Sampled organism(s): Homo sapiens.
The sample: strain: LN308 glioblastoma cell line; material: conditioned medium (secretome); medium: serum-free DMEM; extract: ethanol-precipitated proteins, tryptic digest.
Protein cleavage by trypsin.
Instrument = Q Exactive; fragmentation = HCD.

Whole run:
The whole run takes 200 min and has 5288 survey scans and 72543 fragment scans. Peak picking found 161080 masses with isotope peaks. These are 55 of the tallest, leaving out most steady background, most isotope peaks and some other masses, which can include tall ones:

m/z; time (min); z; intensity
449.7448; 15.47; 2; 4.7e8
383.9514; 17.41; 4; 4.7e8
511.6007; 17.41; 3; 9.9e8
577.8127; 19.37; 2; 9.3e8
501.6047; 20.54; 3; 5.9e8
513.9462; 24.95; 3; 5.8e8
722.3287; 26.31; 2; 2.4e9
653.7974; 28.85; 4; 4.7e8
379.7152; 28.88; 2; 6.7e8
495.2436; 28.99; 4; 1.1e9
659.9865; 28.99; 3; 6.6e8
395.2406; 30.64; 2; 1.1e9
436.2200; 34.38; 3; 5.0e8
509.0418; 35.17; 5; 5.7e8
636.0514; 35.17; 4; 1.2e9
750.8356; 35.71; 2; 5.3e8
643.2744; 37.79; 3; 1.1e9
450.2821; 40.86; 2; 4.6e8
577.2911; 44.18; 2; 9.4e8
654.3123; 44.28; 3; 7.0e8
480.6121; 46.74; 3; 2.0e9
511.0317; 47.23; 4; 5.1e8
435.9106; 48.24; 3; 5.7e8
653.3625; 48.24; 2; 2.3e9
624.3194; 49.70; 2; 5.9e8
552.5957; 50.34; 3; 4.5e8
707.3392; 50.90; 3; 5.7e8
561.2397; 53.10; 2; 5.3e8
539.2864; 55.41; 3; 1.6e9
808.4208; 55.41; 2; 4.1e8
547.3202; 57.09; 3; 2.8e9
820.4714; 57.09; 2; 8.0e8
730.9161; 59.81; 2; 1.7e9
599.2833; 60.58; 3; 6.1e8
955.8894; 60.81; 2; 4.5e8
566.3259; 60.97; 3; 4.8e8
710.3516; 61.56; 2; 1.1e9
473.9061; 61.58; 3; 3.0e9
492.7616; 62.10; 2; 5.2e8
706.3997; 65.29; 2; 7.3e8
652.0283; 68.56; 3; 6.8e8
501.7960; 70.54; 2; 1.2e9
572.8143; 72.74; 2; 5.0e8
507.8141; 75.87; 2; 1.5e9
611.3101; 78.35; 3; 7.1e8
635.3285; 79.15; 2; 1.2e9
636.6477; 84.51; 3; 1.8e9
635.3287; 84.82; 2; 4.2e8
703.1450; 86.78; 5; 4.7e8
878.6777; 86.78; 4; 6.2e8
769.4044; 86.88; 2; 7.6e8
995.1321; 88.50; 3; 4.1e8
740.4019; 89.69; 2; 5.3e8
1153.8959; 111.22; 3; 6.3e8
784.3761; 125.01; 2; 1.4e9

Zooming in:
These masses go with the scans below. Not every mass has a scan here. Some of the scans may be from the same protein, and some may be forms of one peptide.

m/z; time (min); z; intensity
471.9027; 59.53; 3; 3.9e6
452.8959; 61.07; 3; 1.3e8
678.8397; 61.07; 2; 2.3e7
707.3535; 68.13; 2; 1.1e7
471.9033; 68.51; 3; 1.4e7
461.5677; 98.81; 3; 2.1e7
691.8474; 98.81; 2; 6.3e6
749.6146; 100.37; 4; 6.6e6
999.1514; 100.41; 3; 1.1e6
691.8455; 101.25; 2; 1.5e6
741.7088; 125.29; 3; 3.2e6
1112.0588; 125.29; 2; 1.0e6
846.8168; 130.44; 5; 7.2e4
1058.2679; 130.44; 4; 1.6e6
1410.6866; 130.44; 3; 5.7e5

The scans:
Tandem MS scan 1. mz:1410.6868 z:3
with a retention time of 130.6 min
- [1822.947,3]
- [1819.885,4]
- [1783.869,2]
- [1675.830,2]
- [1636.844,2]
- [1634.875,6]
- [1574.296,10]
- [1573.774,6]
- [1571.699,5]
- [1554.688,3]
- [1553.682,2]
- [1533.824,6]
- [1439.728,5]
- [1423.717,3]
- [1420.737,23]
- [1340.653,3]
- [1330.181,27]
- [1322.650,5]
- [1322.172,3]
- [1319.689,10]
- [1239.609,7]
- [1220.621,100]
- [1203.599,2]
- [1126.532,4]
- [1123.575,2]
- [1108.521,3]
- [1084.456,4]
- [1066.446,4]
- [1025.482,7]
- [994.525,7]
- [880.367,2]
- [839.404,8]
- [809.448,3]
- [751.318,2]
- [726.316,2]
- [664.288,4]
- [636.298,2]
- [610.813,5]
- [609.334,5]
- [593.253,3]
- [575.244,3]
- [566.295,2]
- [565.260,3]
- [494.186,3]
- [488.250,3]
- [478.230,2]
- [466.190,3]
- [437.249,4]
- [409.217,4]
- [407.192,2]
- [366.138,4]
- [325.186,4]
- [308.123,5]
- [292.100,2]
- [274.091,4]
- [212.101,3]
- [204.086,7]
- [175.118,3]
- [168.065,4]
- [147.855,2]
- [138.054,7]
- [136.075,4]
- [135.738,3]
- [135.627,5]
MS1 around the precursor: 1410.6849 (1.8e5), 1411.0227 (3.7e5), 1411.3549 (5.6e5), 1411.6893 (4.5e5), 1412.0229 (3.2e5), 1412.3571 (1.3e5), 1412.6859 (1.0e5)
Fragment matches: {"Imm-Y": 136.075, "y1": 175.118, "internal-PN": 212.101, "internal-SGY": 308.123, "internal-PNL": 325.186, "internal-SGYV": 407.192, "y3": 409.217, "internal-PPNK": 437.249, "a5": 466.190, "internal-PNLY": 488.250, "b5": 494.186, "a6": 565.260, "b6-H2O": 575.244, "b6": 593.253, "y5": 609.334, "y11²⁺": 610.813, "a7": 636.298, "b7": 664.288, "internal-PPNKEC[+57.0215]": 726.316, "b8": 751.318, "y7": 809.448, "b9": 880.367, "y9": 994.525, "b11-H2O": 1066.446, "b11": 1084.456, "y10": 1123.575, "y11-NH3": 1203.599, "y11": 1220.621, "y12": 1319.689, "y23²⁺": 1330.181, "y13": 1420.737, "y14": 1533.824, "b15-H2O": 1553.682, "b15-NH3": 1554.688, "b15": 1571.699, "y27²⁺": 1573.774, "y15": 1634.875, "y29²⁺": 1675.830, "y31²⁺": 1783.869}
First choice: GESGYVASEGFPNLYPPNKEC[+57.0215]IWTITVPEGQTVSLSFR [good]
Protein: Procollagen C-endopeptidase enhancer 1 (PCOLCE, Q15113)

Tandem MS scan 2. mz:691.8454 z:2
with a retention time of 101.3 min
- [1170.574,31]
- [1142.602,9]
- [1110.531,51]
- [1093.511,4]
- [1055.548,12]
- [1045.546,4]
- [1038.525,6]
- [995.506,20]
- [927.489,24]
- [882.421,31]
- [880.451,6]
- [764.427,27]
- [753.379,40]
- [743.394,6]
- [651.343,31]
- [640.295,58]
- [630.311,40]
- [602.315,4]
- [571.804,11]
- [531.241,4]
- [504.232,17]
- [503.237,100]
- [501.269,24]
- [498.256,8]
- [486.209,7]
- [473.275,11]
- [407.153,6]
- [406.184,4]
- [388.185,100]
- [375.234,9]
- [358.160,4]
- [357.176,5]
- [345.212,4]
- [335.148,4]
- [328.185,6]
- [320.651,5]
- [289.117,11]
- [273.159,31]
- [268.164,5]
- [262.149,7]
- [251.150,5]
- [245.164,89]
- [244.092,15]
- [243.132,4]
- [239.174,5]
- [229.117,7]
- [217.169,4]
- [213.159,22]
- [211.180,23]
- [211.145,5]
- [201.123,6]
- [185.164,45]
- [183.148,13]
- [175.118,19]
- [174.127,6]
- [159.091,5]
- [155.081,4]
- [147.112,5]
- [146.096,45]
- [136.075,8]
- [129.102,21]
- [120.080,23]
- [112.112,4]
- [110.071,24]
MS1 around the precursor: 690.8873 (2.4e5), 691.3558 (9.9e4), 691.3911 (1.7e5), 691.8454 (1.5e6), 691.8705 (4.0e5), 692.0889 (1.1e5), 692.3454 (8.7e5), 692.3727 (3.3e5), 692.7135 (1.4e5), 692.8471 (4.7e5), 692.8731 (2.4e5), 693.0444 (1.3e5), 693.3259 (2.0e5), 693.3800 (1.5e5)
Fragment matches: {"Imm-H": 110.071, "Imm-F": 120.080, "y1": 175.118, "internal-DL-CO": 201.123, "internal-DL": 229.117, "internal-LE": 243.132, "a2": 245.164, "internal-LH": 251.150, "b2": 273.159, "y5²⁺": 320.651, "y2": 335.148, "internal-DLE": 358.160, "b3": 388.185, "y3": 406.184, "a4": 473.275, "y4-NH3": 486.209, "y8²⁺": 498.256, "b4": 501.269, "y4": 503.237, "a5": 602.315, "b5": 630.311, "y5": 640.295, "b6": 743.394, "y6": 753.379, "b7": 880.451, "y7": 882.421, "y8": 995.506, "y9-NH3": 1093.511, "y9": 1110.531}
First choice: [+26.0157]-VFDLELHPAC[+57.0215]R [good]
Protein: Procollagen C-endopeptidase enhancer 1 (PCOLCE, Q15113)

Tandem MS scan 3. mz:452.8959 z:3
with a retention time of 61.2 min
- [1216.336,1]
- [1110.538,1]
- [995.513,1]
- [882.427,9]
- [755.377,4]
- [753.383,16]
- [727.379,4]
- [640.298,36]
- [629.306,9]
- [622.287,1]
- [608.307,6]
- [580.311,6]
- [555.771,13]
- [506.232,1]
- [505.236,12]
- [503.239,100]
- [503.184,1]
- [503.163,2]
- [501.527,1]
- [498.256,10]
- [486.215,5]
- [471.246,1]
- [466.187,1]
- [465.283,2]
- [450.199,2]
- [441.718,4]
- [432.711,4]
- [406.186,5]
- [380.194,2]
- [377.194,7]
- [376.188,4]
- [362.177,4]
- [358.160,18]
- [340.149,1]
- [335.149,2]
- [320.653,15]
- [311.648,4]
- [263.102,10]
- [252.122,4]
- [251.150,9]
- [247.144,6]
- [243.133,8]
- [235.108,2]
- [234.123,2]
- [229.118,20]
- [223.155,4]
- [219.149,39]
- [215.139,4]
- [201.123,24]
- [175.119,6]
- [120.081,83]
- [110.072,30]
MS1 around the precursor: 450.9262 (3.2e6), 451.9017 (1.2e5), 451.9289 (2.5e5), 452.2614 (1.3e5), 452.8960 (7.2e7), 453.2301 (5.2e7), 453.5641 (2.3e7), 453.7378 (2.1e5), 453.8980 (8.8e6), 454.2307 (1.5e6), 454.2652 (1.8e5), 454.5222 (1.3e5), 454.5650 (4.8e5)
Relative to scan 2, the neutral mass is about 26.01 Da lighter. Recurring here: scan 2's y4, y5, y5²⁺, y6, y7, y8, y8²⁺ and y9. Shifted by that mass: scan 2's b2 to 247.144.
Fragment matches: {"Imm-H": 110.072, "Imm-F": 120.081, "y1": 175.119, "internal-DL-CO": 201.123, "internal-LE-CO": 215.139, "a2": 219.149, "internal-LH-CO": 223.155, "internal-DL": 229.118, "internal-FD-CO": 235.108, "internal-LE": 243.133, "b2": 247.144, "internal-LH": 251.150, "y4²⁺": 252.122, "internal-FD": 263.102, "y5²⁺": 320.653, "y2": 335.149, "internal-DLE-H2O": 340.149, "internal-DLE": 358.160, "internal-FDL": 376.188, "y6²⁺": 377.194, "internal-ELH": 380.194, "y3": 406.186, "y7-H2O²⁺": 432.711, "y7²⁺": 441.718, "internal-HPAC[+57.0215]": 466.187, "internal-DLEL": 471.246, "y4-NH3": 486.215, "y8²⁺": 498.256, "y4": 503.239, "y9²⁺": 555.771, "y10²⁺": 629.306, "y5": 640.298, "y6": 753.383, "y7": 882.427, "y8": 995.513, "y9": 1110.538}
First choice: VFDLELHPAC[+57.0215]R [firm]
Protein: Procollagen C-endopeptidase enhancer 1 (PCOLCE, Q15113)

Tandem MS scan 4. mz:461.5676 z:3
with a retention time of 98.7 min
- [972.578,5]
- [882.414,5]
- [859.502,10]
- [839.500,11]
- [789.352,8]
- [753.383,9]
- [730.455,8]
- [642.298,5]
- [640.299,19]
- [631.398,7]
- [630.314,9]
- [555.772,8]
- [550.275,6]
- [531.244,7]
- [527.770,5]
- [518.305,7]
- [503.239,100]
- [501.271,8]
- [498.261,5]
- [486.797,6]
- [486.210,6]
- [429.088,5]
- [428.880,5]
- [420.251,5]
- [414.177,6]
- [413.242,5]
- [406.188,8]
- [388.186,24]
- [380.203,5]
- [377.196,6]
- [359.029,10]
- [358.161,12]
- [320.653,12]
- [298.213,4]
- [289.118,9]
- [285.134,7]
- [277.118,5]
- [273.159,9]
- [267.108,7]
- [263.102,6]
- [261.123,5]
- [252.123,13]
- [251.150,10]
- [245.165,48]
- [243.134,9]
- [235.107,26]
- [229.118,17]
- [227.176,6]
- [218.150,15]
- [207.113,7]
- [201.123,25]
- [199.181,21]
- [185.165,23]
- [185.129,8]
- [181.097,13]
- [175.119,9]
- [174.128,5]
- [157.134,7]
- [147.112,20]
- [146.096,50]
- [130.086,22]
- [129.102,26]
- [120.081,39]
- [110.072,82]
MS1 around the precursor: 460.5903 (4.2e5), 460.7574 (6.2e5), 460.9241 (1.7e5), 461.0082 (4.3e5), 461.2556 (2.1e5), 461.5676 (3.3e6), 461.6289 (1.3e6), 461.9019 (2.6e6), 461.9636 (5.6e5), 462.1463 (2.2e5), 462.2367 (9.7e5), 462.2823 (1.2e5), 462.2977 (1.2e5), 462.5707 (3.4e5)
Same neutral mass as scan 2, in a different charge state, but 3 min earlier. Recurring here: that scan's b5, y1, y3, y4, y5, y5²⁺, y6 and y8²⁺.
Fragment matches: {"Imm-H": 110.072, "Imm-F": 120.081, "y1": 175.119, "internal-DL-CO": 201.123, "internal-DL": 229.118, "internal-FD-CO": 235.107, "internal-LE": 243.134, "a2": 245.165, "internal-LH": 251.150, "y4²⁺": 252.123, "internal-FD": 263.102, "b2": 273.159, "y5²⁺": 320.653, "internal-DLE": 358.161, "y6²⁺": 377.196, "b3": 388.186, "y3": 406.188, "y4-NH3": 486.210, "y8²⁺": 498.261, "b4": 501.271, "y4": 503.239, "y9²⁺": 555.772, "b5": 630.314, "y5": 640.299, "y6": 753.383}
First choice: [+26.0157]-VFDLELHPAC[+57.0215]R [good]
Protein: Procollagen C-endopeptidase enhancer 1 (PCOLCE, Q15113)

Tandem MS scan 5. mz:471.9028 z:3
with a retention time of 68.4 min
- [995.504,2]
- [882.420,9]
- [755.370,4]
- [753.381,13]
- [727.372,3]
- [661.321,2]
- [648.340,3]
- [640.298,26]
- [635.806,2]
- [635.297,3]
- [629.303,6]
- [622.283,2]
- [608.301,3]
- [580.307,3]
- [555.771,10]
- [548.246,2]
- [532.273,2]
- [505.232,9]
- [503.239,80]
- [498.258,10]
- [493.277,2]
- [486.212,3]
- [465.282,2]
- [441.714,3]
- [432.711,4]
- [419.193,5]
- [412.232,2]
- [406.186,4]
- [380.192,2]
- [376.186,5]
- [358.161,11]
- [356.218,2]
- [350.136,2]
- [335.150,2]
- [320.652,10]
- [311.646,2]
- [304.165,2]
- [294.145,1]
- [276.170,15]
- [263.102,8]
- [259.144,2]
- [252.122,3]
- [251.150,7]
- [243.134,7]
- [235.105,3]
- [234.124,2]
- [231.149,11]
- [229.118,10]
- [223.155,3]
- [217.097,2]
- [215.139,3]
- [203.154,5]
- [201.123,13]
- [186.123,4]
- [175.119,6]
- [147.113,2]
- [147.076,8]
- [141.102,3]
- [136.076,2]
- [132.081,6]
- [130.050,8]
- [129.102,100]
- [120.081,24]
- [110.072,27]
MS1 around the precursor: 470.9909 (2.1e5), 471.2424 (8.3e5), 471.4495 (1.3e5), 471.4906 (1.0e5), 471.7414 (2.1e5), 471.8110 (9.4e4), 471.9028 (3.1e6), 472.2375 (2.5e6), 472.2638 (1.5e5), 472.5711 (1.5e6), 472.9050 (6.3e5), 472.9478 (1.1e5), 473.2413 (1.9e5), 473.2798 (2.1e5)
Relative to scan 3, the neutral mass is about 57.02 Da heavier. Recurring here: scan 3's y5²⁺, y6, y7, y7²⁺, y8, y8²⁺, y9²⁺ and y10²⁺. Moved by the same mass: scan 3's b2 to 304.165.
Fragment matches: {"Imm-H": 110.072, "Imm-F": 120.081, "a1": 129.102, "y1": 175.119, "internal-DL-CO": 201.123, "internal-LE-CO": 215.139, "internal-LH-CO": 223.155, "internal-DL": 229.118, "internal-FD-CO": 235.105, "internal-LE": 243.134, "internal-LH": 251.150, "y4²⁺": 252.122, "internal-FD": 263.102, "a2": 276.170, "b2": 304.165, "y5²⁺": 320.652, "y2": 335.150, "internal-LEL": 356.218, "internal-DLE": 358.161, "internal-FDL": 376.186, "internal-ELH": 380.192, "y3": 406.186, "b3": 419.193, "y7-H2O²⁺": 432.711, "y7²⁺": 441.714, "y4-NH3": 486.212, "internal-LELH": 493.277, "y8²⁺": 498.258, "y4": 503.239, "internal-FDLE": 505.232, "b4": 532.273, "y9²⁺": 555.771, "y10²⁺": 629.303, "y5": 640.298, "b5": 661.321, "y6": 753.381, "y7": 882.420, "y8": 995.504}
First choice: [+57.0215]-VFDLELHPAC[+57.0215]R [good]
Protein: Procollagen C-endopeptidase enhancer 1 (PCOLCE, Q15113)

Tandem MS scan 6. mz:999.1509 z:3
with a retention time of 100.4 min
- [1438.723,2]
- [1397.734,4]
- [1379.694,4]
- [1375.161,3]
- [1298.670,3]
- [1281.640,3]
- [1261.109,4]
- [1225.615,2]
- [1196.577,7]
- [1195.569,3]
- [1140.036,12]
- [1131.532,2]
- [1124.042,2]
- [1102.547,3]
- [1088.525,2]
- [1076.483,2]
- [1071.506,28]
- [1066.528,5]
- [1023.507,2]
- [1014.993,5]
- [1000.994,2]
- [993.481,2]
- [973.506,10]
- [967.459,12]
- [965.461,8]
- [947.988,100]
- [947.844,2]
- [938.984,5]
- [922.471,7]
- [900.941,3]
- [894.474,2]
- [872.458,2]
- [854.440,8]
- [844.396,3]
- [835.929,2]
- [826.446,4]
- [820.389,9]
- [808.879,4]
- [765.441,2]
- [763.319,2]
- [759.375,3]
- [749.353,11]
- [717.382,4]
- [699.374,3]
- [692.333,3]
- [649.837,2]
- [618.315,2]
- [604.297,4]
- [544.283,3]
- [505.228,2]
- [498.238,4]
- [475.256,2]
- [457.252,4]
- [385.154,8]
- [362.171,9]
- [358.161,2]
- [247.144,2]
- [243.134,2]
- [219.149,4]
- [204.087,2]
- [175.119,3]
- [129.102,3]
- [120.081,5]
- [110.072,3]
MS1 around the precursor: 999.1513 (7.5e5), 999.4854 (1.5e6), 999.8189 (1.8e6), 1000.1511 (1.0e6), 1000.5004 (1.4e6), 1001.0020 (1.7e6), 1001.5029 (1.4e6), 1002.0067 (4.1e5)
Against scan 3, the neutral mass is about 1638.76 Da heavier. Shared peaks include that scan's b2 and y1. Moved by the same mass, divided by the ion's charge: that scan's y4²⁺ to 1071.506 (y20²⁺ here), y5²⁺ to 1140.036 (y21²⁺ here), y6²⁺ to 1196.577 (y22²⁺ here), y7²⁺ to 1261.109 (y23²⁺ here), y9²⁺ to 1375.161 (y25²⁺ here).
Fragment matches: {"Imm-H": 110.072, "Imm-F": 120.081, "y1": 175.119, "a2": 219.149, "internal-LE": 243.134, "b2": 247.144, "internal-DLE": 358.161, "b3": 362.171, "b4": 475.256, "internal-FDLE": 505.228, "b5": 604.297, "y7": 692.333, "b6-H2O": 699.374, "b6": 717.382, "y8": 749.353, "internal-PAC[+57.0215]RYD": 763.319, "b13²⁺": 808.879, "y9": 820.389, "a7": 826.446, "b14²⁺": 844.396, "b7": 854.440, "b15²⁺": 900.941, "b16²⁺": 965.461, "y10": 967.459, "prec-NH3³⁺": 993.481, "b17²⁺": 1014.993, "y11": 1066.528, "y20²⁺": 1071.506, "b18²⁺": 1088.525, "b19²⁺": 1124.042, "y21²⁺": 1140.036, "y12": 1195.569, "y22²⁺": 1196.577, "y23²⁺": 1261.109, "y25²⁺": 1375.161, "y14": 1379.694}
First choice: VFDLELHPAC[+57.0215]RYDALEVFAGSGTSGQR [firm]
Protein: Procollagen C-endopeptidase enhancer 1 (PCOLCE, Q15113)

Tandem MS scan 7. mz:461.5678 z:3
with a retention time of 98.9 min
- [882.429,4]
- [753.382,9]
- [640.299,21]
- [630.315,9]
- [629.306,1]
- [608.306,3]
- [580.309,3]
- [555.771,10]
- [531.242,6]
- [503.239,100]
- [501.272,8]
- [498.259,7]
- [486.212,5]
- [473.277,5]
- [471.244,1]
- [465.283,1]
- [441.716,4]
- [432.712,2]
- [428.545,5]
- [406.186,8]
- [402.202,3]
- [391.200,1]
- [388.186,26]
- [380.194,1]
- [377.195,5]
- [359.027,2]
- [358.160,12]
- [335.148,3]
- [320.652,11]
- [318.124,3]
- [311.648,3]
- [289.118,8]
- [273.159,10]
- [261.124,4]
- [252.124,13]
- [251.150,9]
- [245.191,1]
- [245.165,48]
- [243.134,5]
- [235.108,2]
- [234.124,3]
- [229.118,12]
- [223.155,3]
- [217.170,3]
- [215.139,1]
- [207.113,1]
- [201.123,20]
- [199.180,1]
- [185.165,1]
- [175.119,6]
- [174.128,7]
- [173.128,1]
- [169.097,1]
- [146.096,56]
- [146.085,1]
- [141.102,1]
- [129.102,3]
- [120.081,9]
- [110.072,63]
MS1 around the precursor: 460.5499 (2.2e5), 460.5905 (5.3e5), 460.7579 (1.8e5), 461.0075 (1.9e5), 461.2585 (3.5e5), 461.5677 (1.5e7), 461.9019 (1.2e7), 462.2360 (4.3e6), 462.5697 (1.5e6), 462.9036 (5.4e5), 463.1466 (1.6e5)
The same precursor as scan 4 and at about the same time. Recurring here: scan 4's y4, y4²⁺, y5, y5²⁺, y6, y6²⁺, y8²⁺ and y9²⁺.
Fragment matches: {"Imm-H": 110.072, "Imm-F": 120.081, "internal-PA-CO": 141.102, "internal-PA": 169.097, "y1": 175.119, "internal-DL-CO": 201.123, "internal-LE-CO": 215.139, "internal-LH-CO": 223.155, "internal-DL": 229.118, "internal-LE": 243.134, "a2": 245.165, "internal-LH": 251.150, "y4²⁺": 252.124, "b2": 273.159, "y2-NH3": 318.124, "y5²⁺": 320.652, "y2": 335.148, "internal-DLE": 358.160, "y6²⁺": 377.195, "internal-ELH": 380.194, "b3": 388.186, "y3": 406.186, "y7-H2O²⁺": 432.712, "y7²⁺": 441.716, "internal-DLEL": 471.244, "a4": 473.277, "y4-NH3": 486.212, "y8²⁺": 498.259, "b4": 501.272, "y4": 503.239, "y9²⁺": 555.771, "y10²⁺": 629.306, "b5": 630.315, "y5": 640.299, "y6": 753.382, "y7": 882.429}
First choice: [+26.0157]-VFDLELHPAC[+57.0215]R [good]
Protein: Procollagen C-endopeptidase enhancer 1 (PCOLCE, Q15113)

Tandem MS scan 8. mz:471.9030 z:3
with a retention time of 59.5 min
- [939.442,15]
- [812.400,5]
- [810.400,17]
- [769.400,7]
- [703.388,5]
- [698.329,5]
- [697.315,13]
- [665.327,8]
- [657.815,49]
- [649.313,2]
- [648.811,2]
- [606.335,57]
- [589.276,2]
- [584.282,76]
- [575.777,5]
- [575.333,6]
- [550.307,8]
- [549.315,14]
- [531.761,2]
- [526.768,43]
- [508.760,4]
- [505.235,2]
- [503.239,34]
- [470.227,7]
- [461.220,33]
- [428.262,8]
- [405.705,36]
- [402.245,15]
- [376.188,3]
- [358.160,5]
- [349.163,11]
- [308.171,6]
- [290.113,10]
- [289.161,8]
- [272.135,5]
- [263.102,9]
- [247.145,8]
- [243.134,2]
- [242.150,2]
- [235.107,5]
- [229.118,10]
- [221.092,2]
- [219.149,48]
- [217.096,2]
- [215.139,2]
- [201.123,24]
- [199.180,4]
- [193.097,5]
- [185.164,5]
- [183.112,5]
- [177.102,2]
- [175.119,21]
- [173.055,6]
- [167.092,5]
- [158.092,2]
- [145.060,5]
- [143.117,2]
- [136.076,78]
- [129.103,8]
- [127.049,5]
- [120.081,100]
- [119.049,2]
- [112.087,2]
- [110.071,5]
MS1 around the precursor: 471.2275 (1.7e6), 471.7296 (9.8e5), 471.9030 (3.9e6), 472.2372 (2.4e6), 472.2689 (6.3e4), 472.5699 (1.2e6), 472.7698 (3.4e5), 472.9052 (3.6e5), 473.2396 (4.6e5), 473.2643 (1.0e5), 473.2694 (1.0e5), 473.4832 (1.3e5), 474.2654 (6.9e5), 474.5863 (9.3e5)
Relative to scan 3, this peptide measures about 57.02 Da heavier. Recurring here: that scan's b2, y1 and y4. Moved by the same mass, divided by the ion's charge: scan 3's y5 to 697.315, y5²⁺ to 349.163, y6 to 810.400, y6²⁺ to 405.705, y7 to 939.442.
Fragment matches: {"Imm-H": 110.071, "Imm-R-NH3": 112.087, "Imm-F": 120.081, "y1-NH3": 158.092, "y1": 175.119, "internal-DL-CO": 201.123, "internal-LE-CO": 215.139, "a2": 219.149, "internal-DL": 229.118, "internal-FD-CO": 235.107, "internal-LE": 243.134, "b2": 247.145, "internal-FD": 263.102, "internal-LH[+57.0215]": 308.171, "y5²⁺": 349.163, "internal-DLE": 358.160, "internal-FDL": 376.188, "y6²⁺": 405.705, "y7-H2O²⁺": 461.220, "y7²⁺": 470.227, "y4": 503.239, "y8²⁺": 526.768, "y9²⁺": 584.282, "y10-H2O²⁺": 648.811, "y10-H2O²⁺+i": 649.313, "y10²⁺": 657.815, "y5": 697.315, "y6": 810.400, "y7": 939.442}
First choice: VFDLELH[+57.0215]PAC[+57.0215]R [good]
Protein: Procollagen C-endopeptidase enhancer 1 (PCOLCE, Q15113)

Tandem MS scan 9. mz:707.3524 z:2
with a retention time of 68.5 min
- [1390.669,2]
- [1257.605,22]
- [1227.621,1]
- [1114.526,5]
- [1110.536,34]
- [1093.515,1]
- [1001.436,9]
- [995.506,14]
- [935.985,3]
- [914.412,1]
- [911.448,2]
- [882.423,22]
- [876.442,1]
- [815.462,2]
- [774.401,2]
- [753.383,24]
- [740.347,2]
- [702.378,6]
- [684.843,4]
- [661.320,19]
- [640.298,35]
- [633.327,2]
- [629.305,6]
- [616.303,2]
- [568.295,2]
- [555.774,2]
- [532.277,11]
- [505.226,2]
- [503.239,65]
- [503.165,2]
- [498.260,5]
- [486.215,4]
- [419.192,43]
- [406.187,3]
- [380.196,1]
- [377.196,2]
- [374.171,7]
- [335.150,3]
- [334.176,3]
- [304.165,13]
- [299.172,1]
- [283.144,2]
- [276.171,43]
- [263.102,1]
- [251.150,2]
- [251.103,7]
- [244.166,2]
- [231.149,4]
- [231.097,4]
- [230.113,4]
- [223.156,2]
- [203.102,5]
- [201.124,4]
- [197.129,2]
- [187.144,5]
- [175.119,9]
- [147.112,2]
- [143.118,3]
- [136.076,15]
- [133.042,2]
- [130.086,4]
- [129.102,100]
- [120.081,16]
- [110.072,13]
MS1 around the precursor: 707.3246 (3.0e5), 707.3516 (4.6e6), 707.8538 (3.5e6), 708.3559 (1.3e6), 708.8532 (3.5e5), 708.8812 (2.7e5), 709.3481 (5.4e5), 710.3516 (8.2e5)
Same neutral mass as scan 5, at another charge and at about the same time. Shared peaks include that scan's y4, y5, y6, y7, y8, y8²⁺, y9²⁺ and y10²⁺.
Fragment matches: {"Imm-H": 110.072, "Imm-F": 120.081, "a1": 129.102, "Imm-C(cam)": 133.042, "y1": 175.119, "internal-LH-CO": 223.156, "internal-LH": 251.150, "internal-FD": 263.102, "a2": 276.171, "b2": 304.165, "y2": 335.150, "y6²⁺": 377.196, "internal-ELH": 380.196, "y3": 406.187, "b3": 419.192, "y4-NH3": 486.215, "y8²⁺": 498.260, "y4": 503.239, "internal-FDLE": 505.226, "b4": 532.277, "y9²⁺": 555.774, "y10²⁺": 629.305, "a5": 633.327, "y5": 640.298, "b5": 661.320, "y6": 753.383, "b6": 774.401, "y7": 882.423, "y8": 995.506, "y9-NH3": 1093.515, "y9": 1110.536, "y10": 1257.605}
First choice: [+57.0215]-VFDLELHPAC[+57.0215]R [good]
Protein: Procollagen C-endopeptidase enhancer 1 (PCOLCE, Q15113)

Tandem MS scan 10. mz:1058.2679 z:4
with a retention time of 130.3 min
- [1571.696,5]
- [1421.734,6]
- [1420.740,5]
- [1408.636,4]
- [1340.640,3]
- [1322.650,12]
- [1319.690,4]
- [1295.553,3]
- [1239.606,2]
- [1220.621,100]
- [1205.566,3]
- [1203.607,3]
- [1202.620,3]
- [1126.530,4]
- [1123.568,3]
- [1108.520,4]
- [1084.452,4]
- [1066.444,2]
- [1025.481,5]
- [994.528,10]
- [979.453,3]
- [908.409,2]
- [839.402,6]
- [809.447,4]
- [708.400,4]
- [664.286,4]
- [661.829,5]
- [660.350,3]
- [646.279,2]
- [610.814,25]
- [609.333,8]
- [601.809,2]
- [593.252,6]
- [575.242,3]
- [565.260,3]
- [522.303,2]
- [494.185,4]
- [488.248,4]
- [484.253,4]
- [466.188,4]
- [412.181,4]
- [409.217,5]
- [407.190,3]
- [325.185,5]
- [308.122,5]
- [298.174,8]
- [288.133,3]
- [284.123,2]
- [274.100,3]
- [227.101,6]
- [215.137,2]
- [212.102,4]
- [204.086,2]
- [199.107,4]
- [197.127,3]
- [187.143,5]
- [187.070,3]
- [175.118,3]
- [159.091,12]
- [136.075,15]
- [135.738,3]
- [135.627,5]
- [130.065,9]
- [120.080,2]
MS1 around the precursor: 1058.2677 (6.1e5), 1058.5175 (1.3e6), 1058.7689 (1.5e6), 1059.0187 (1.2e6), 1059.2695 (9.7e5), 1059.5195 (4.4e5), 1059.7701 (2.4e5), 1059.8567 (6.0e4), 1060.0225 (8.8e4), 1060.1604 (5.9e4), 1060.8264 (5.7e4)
Same neutral mass as scan 1, in a different charge state and at about the same time. The peaks in common include that scan's y5, y7, y9, y10, y11, y11²⁺, y12 and y13.
Fragment matches: {"Imm-F": 120.080, "Imm-Y": 136.075, "Imm-W": 159.091, "y1": 175.118, "b2": 187.070, "internal-TI-CO": 187.143, "internal-VP": 197.127, "internal-PE-CO": 199.107, "internal-PN": 212.102, "internal-TI": 215.137, "internal-PE": 227.101, "b3": 274.100, "internal-PEG": 284.123, "internal-WT": 288.133, "internal-TVP": 298.174, "internal-SGY": 308.122, "internal-PNL": 325.185, "internal-SGYV": 407.190, "y3": 409.217, "internal-PEGQ": 412.181, "a5": 466.188, "internal-PNLY": 488.248, "b5": 494.185, "y4": 522.303, "a6": 565.260, "b6-H2O": 575.242, "b6": 593.252, "y11-H2O²⁺": 601.809, "y5": 609.333, "y11²⁺": 610.814, "b7-H2O": 646.279, "y12²⁺": 660.350, "b7": 664.286, "y6": 708.400, "y7": 809.447, "y9": 994.528, "b11-H2O": 1066.444, "b11": 1084.452, "y10": 1123.568, "y11-H2O": 1202.620, "y11": 1220.621, "b13": 1295.553, "y12": 1319.690, "b14": 1408.636, "y13": 1420.740, "y13+i": 1421.734, "b15": 1571.696}
First choice: GESGYVASEGFPNLYPPNKEC[+57.0215]IWTITVPEGQTVSLSFR [firm]
Protein: Procollagen C-endopeptidase enhancer 1 (PCOLCE, Q15113)

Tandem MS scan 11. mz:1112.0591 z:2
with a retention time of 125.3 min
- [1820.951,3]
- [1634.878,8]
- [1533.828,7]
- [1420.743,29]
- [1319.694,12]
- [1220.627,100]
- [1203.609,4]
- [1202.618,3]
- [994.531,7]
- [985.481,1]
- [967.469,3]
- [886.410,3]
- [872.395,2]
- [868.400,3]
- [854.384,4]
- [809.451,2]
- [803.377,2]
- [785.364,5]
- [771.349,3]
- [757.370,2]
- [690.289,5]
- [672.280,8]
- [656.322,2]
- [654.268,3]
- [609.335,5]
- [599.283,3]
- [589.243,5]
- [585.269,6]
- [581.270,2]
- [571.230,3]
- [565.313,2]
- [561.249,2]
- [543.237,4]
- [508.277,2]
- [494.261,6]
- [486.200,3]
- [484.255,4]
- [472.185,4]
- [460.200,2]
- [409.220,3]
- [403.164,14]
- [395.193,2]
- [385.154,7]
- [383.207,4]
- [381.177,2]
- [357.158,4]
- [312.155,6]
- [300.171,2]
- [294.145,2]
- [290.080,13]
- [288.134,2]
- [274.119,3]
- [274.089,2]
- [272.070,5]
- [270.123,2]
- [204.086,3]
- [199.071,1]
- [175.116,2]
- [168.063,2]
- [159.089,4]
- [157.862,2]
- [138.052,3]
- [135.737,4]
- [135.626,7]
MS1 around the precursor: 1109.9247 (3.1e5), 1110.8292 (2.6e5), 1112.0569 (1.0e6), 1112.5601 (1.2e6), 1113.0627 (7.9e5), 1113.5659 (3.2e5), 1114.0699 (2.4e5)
Against scan 1, the neutral mass is about 2006.93 Da lighter. Shared peaks include scan 1's y5, y7, y9, y11, y12, y13, y14 and y15.
Fragment matches: {"Imm-W": 159.089, "internal-WT-H2O": 270.123, "b2-H2O": 272.070, "internal-WT": 288.134, "b2": 290.080, "internal-IW": 300.171, "b3-H2O": 385.154, "b3": 403.164, "y3": 409.220, "internal-C[+57.0215]IW": 460.200, "a4": 561.249, "b4-H2O": 571.230, "b4": 589.243, "y5": 609.335, "b5-H2O": 672.280, "b5": 690.289, "b6-H2O": 785.364, "b6": 803.377, "y7": 809.451, "b7-H2O": 886.410, "b8-H2O": 985.481, "y9": 994.531, "y11-H2O": 1202.618, "y11-NH3": 1203.609, "y11": 1220.627, "y12": 1319.694, "y13": 1420.743, "y14": 1533.828, "y15": 1634.878, "y16": 1820.951}
First choice: EC[+57.0215]IWTITVPEGQTVSLSFR [firm]
Protein: Procollagen C-endopeptidase enhancer 1 (PCOLCE, Q15113)

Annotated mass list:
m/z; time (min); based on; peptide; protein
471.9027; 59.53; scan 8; VFDLELH[+57.0215]PAC[+57.0215]R; PCOLCE
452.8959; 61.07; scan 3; VFDLELHPAC[+57.0215]R; PCOLCE
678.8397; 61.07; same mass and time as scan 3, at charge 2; VFDLELHPAC[+57.0215]R; PCOLCE
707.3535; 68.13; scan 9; [+57.0215]-VFDLELHPAC[+57.0215]R; PCOLCE
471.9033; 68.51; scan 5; [+57.0215]-VFDLELHPAC[+57.0215]R; PCOLCE
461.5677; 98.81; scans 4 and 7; [+26.0157]-VFDLELHPAC[+57.0215]R; PCOLCE
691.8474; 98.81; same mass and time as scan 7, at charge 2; [+26.0157]-VFDLELHPAC[+57.0215]R; PCOLCE
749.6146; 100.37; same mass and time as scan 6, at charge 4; VFDLELHPAC[+57.0215]RYDALEVFAGSGTSGQR; PCOLCE
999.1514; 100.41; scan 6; VFDLELHPAC[+57.0215]RYDALEVFAGSGTSGQR; PCOLCE
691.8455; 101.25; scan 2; [+26.0157]-VFDLELHPAC[+57.0215]R; PCOLCE
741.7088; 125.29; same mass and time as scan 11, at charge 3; EC[+57.0215]IWTITVPEGQTVSLSFR; PCOLCE
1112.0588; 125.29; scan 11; EC[+57.0215]IWTITVPEGQTVSLSFR; PCOLCE
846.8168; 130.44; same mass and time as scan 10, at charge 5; GESGYVASEGFPNLYPPNKEC[+57.0215]IWTITVPEGQTVSLSFR; PCOLCE
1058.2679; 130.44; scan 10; GESGYVASEGFPNLYPPNKEC[+57.0215]IWTITVPEGQTVSLSFR; PCOLCE
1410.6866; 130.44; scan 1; GESGYVASEGFPNLYPPNKEC[+57.0215]IWTITVPEGQTVSLSFR; PCOLCE

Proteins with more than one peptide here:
- Scans 1, 2, 3, 4, 5, 6, 7, 8, 9, 10 and 11: 4 peptides of Procollagen C-endopeptidase enhancer 1 (PCOLCE, Q15113). These scans cover residues 43-107 of its 449 residues.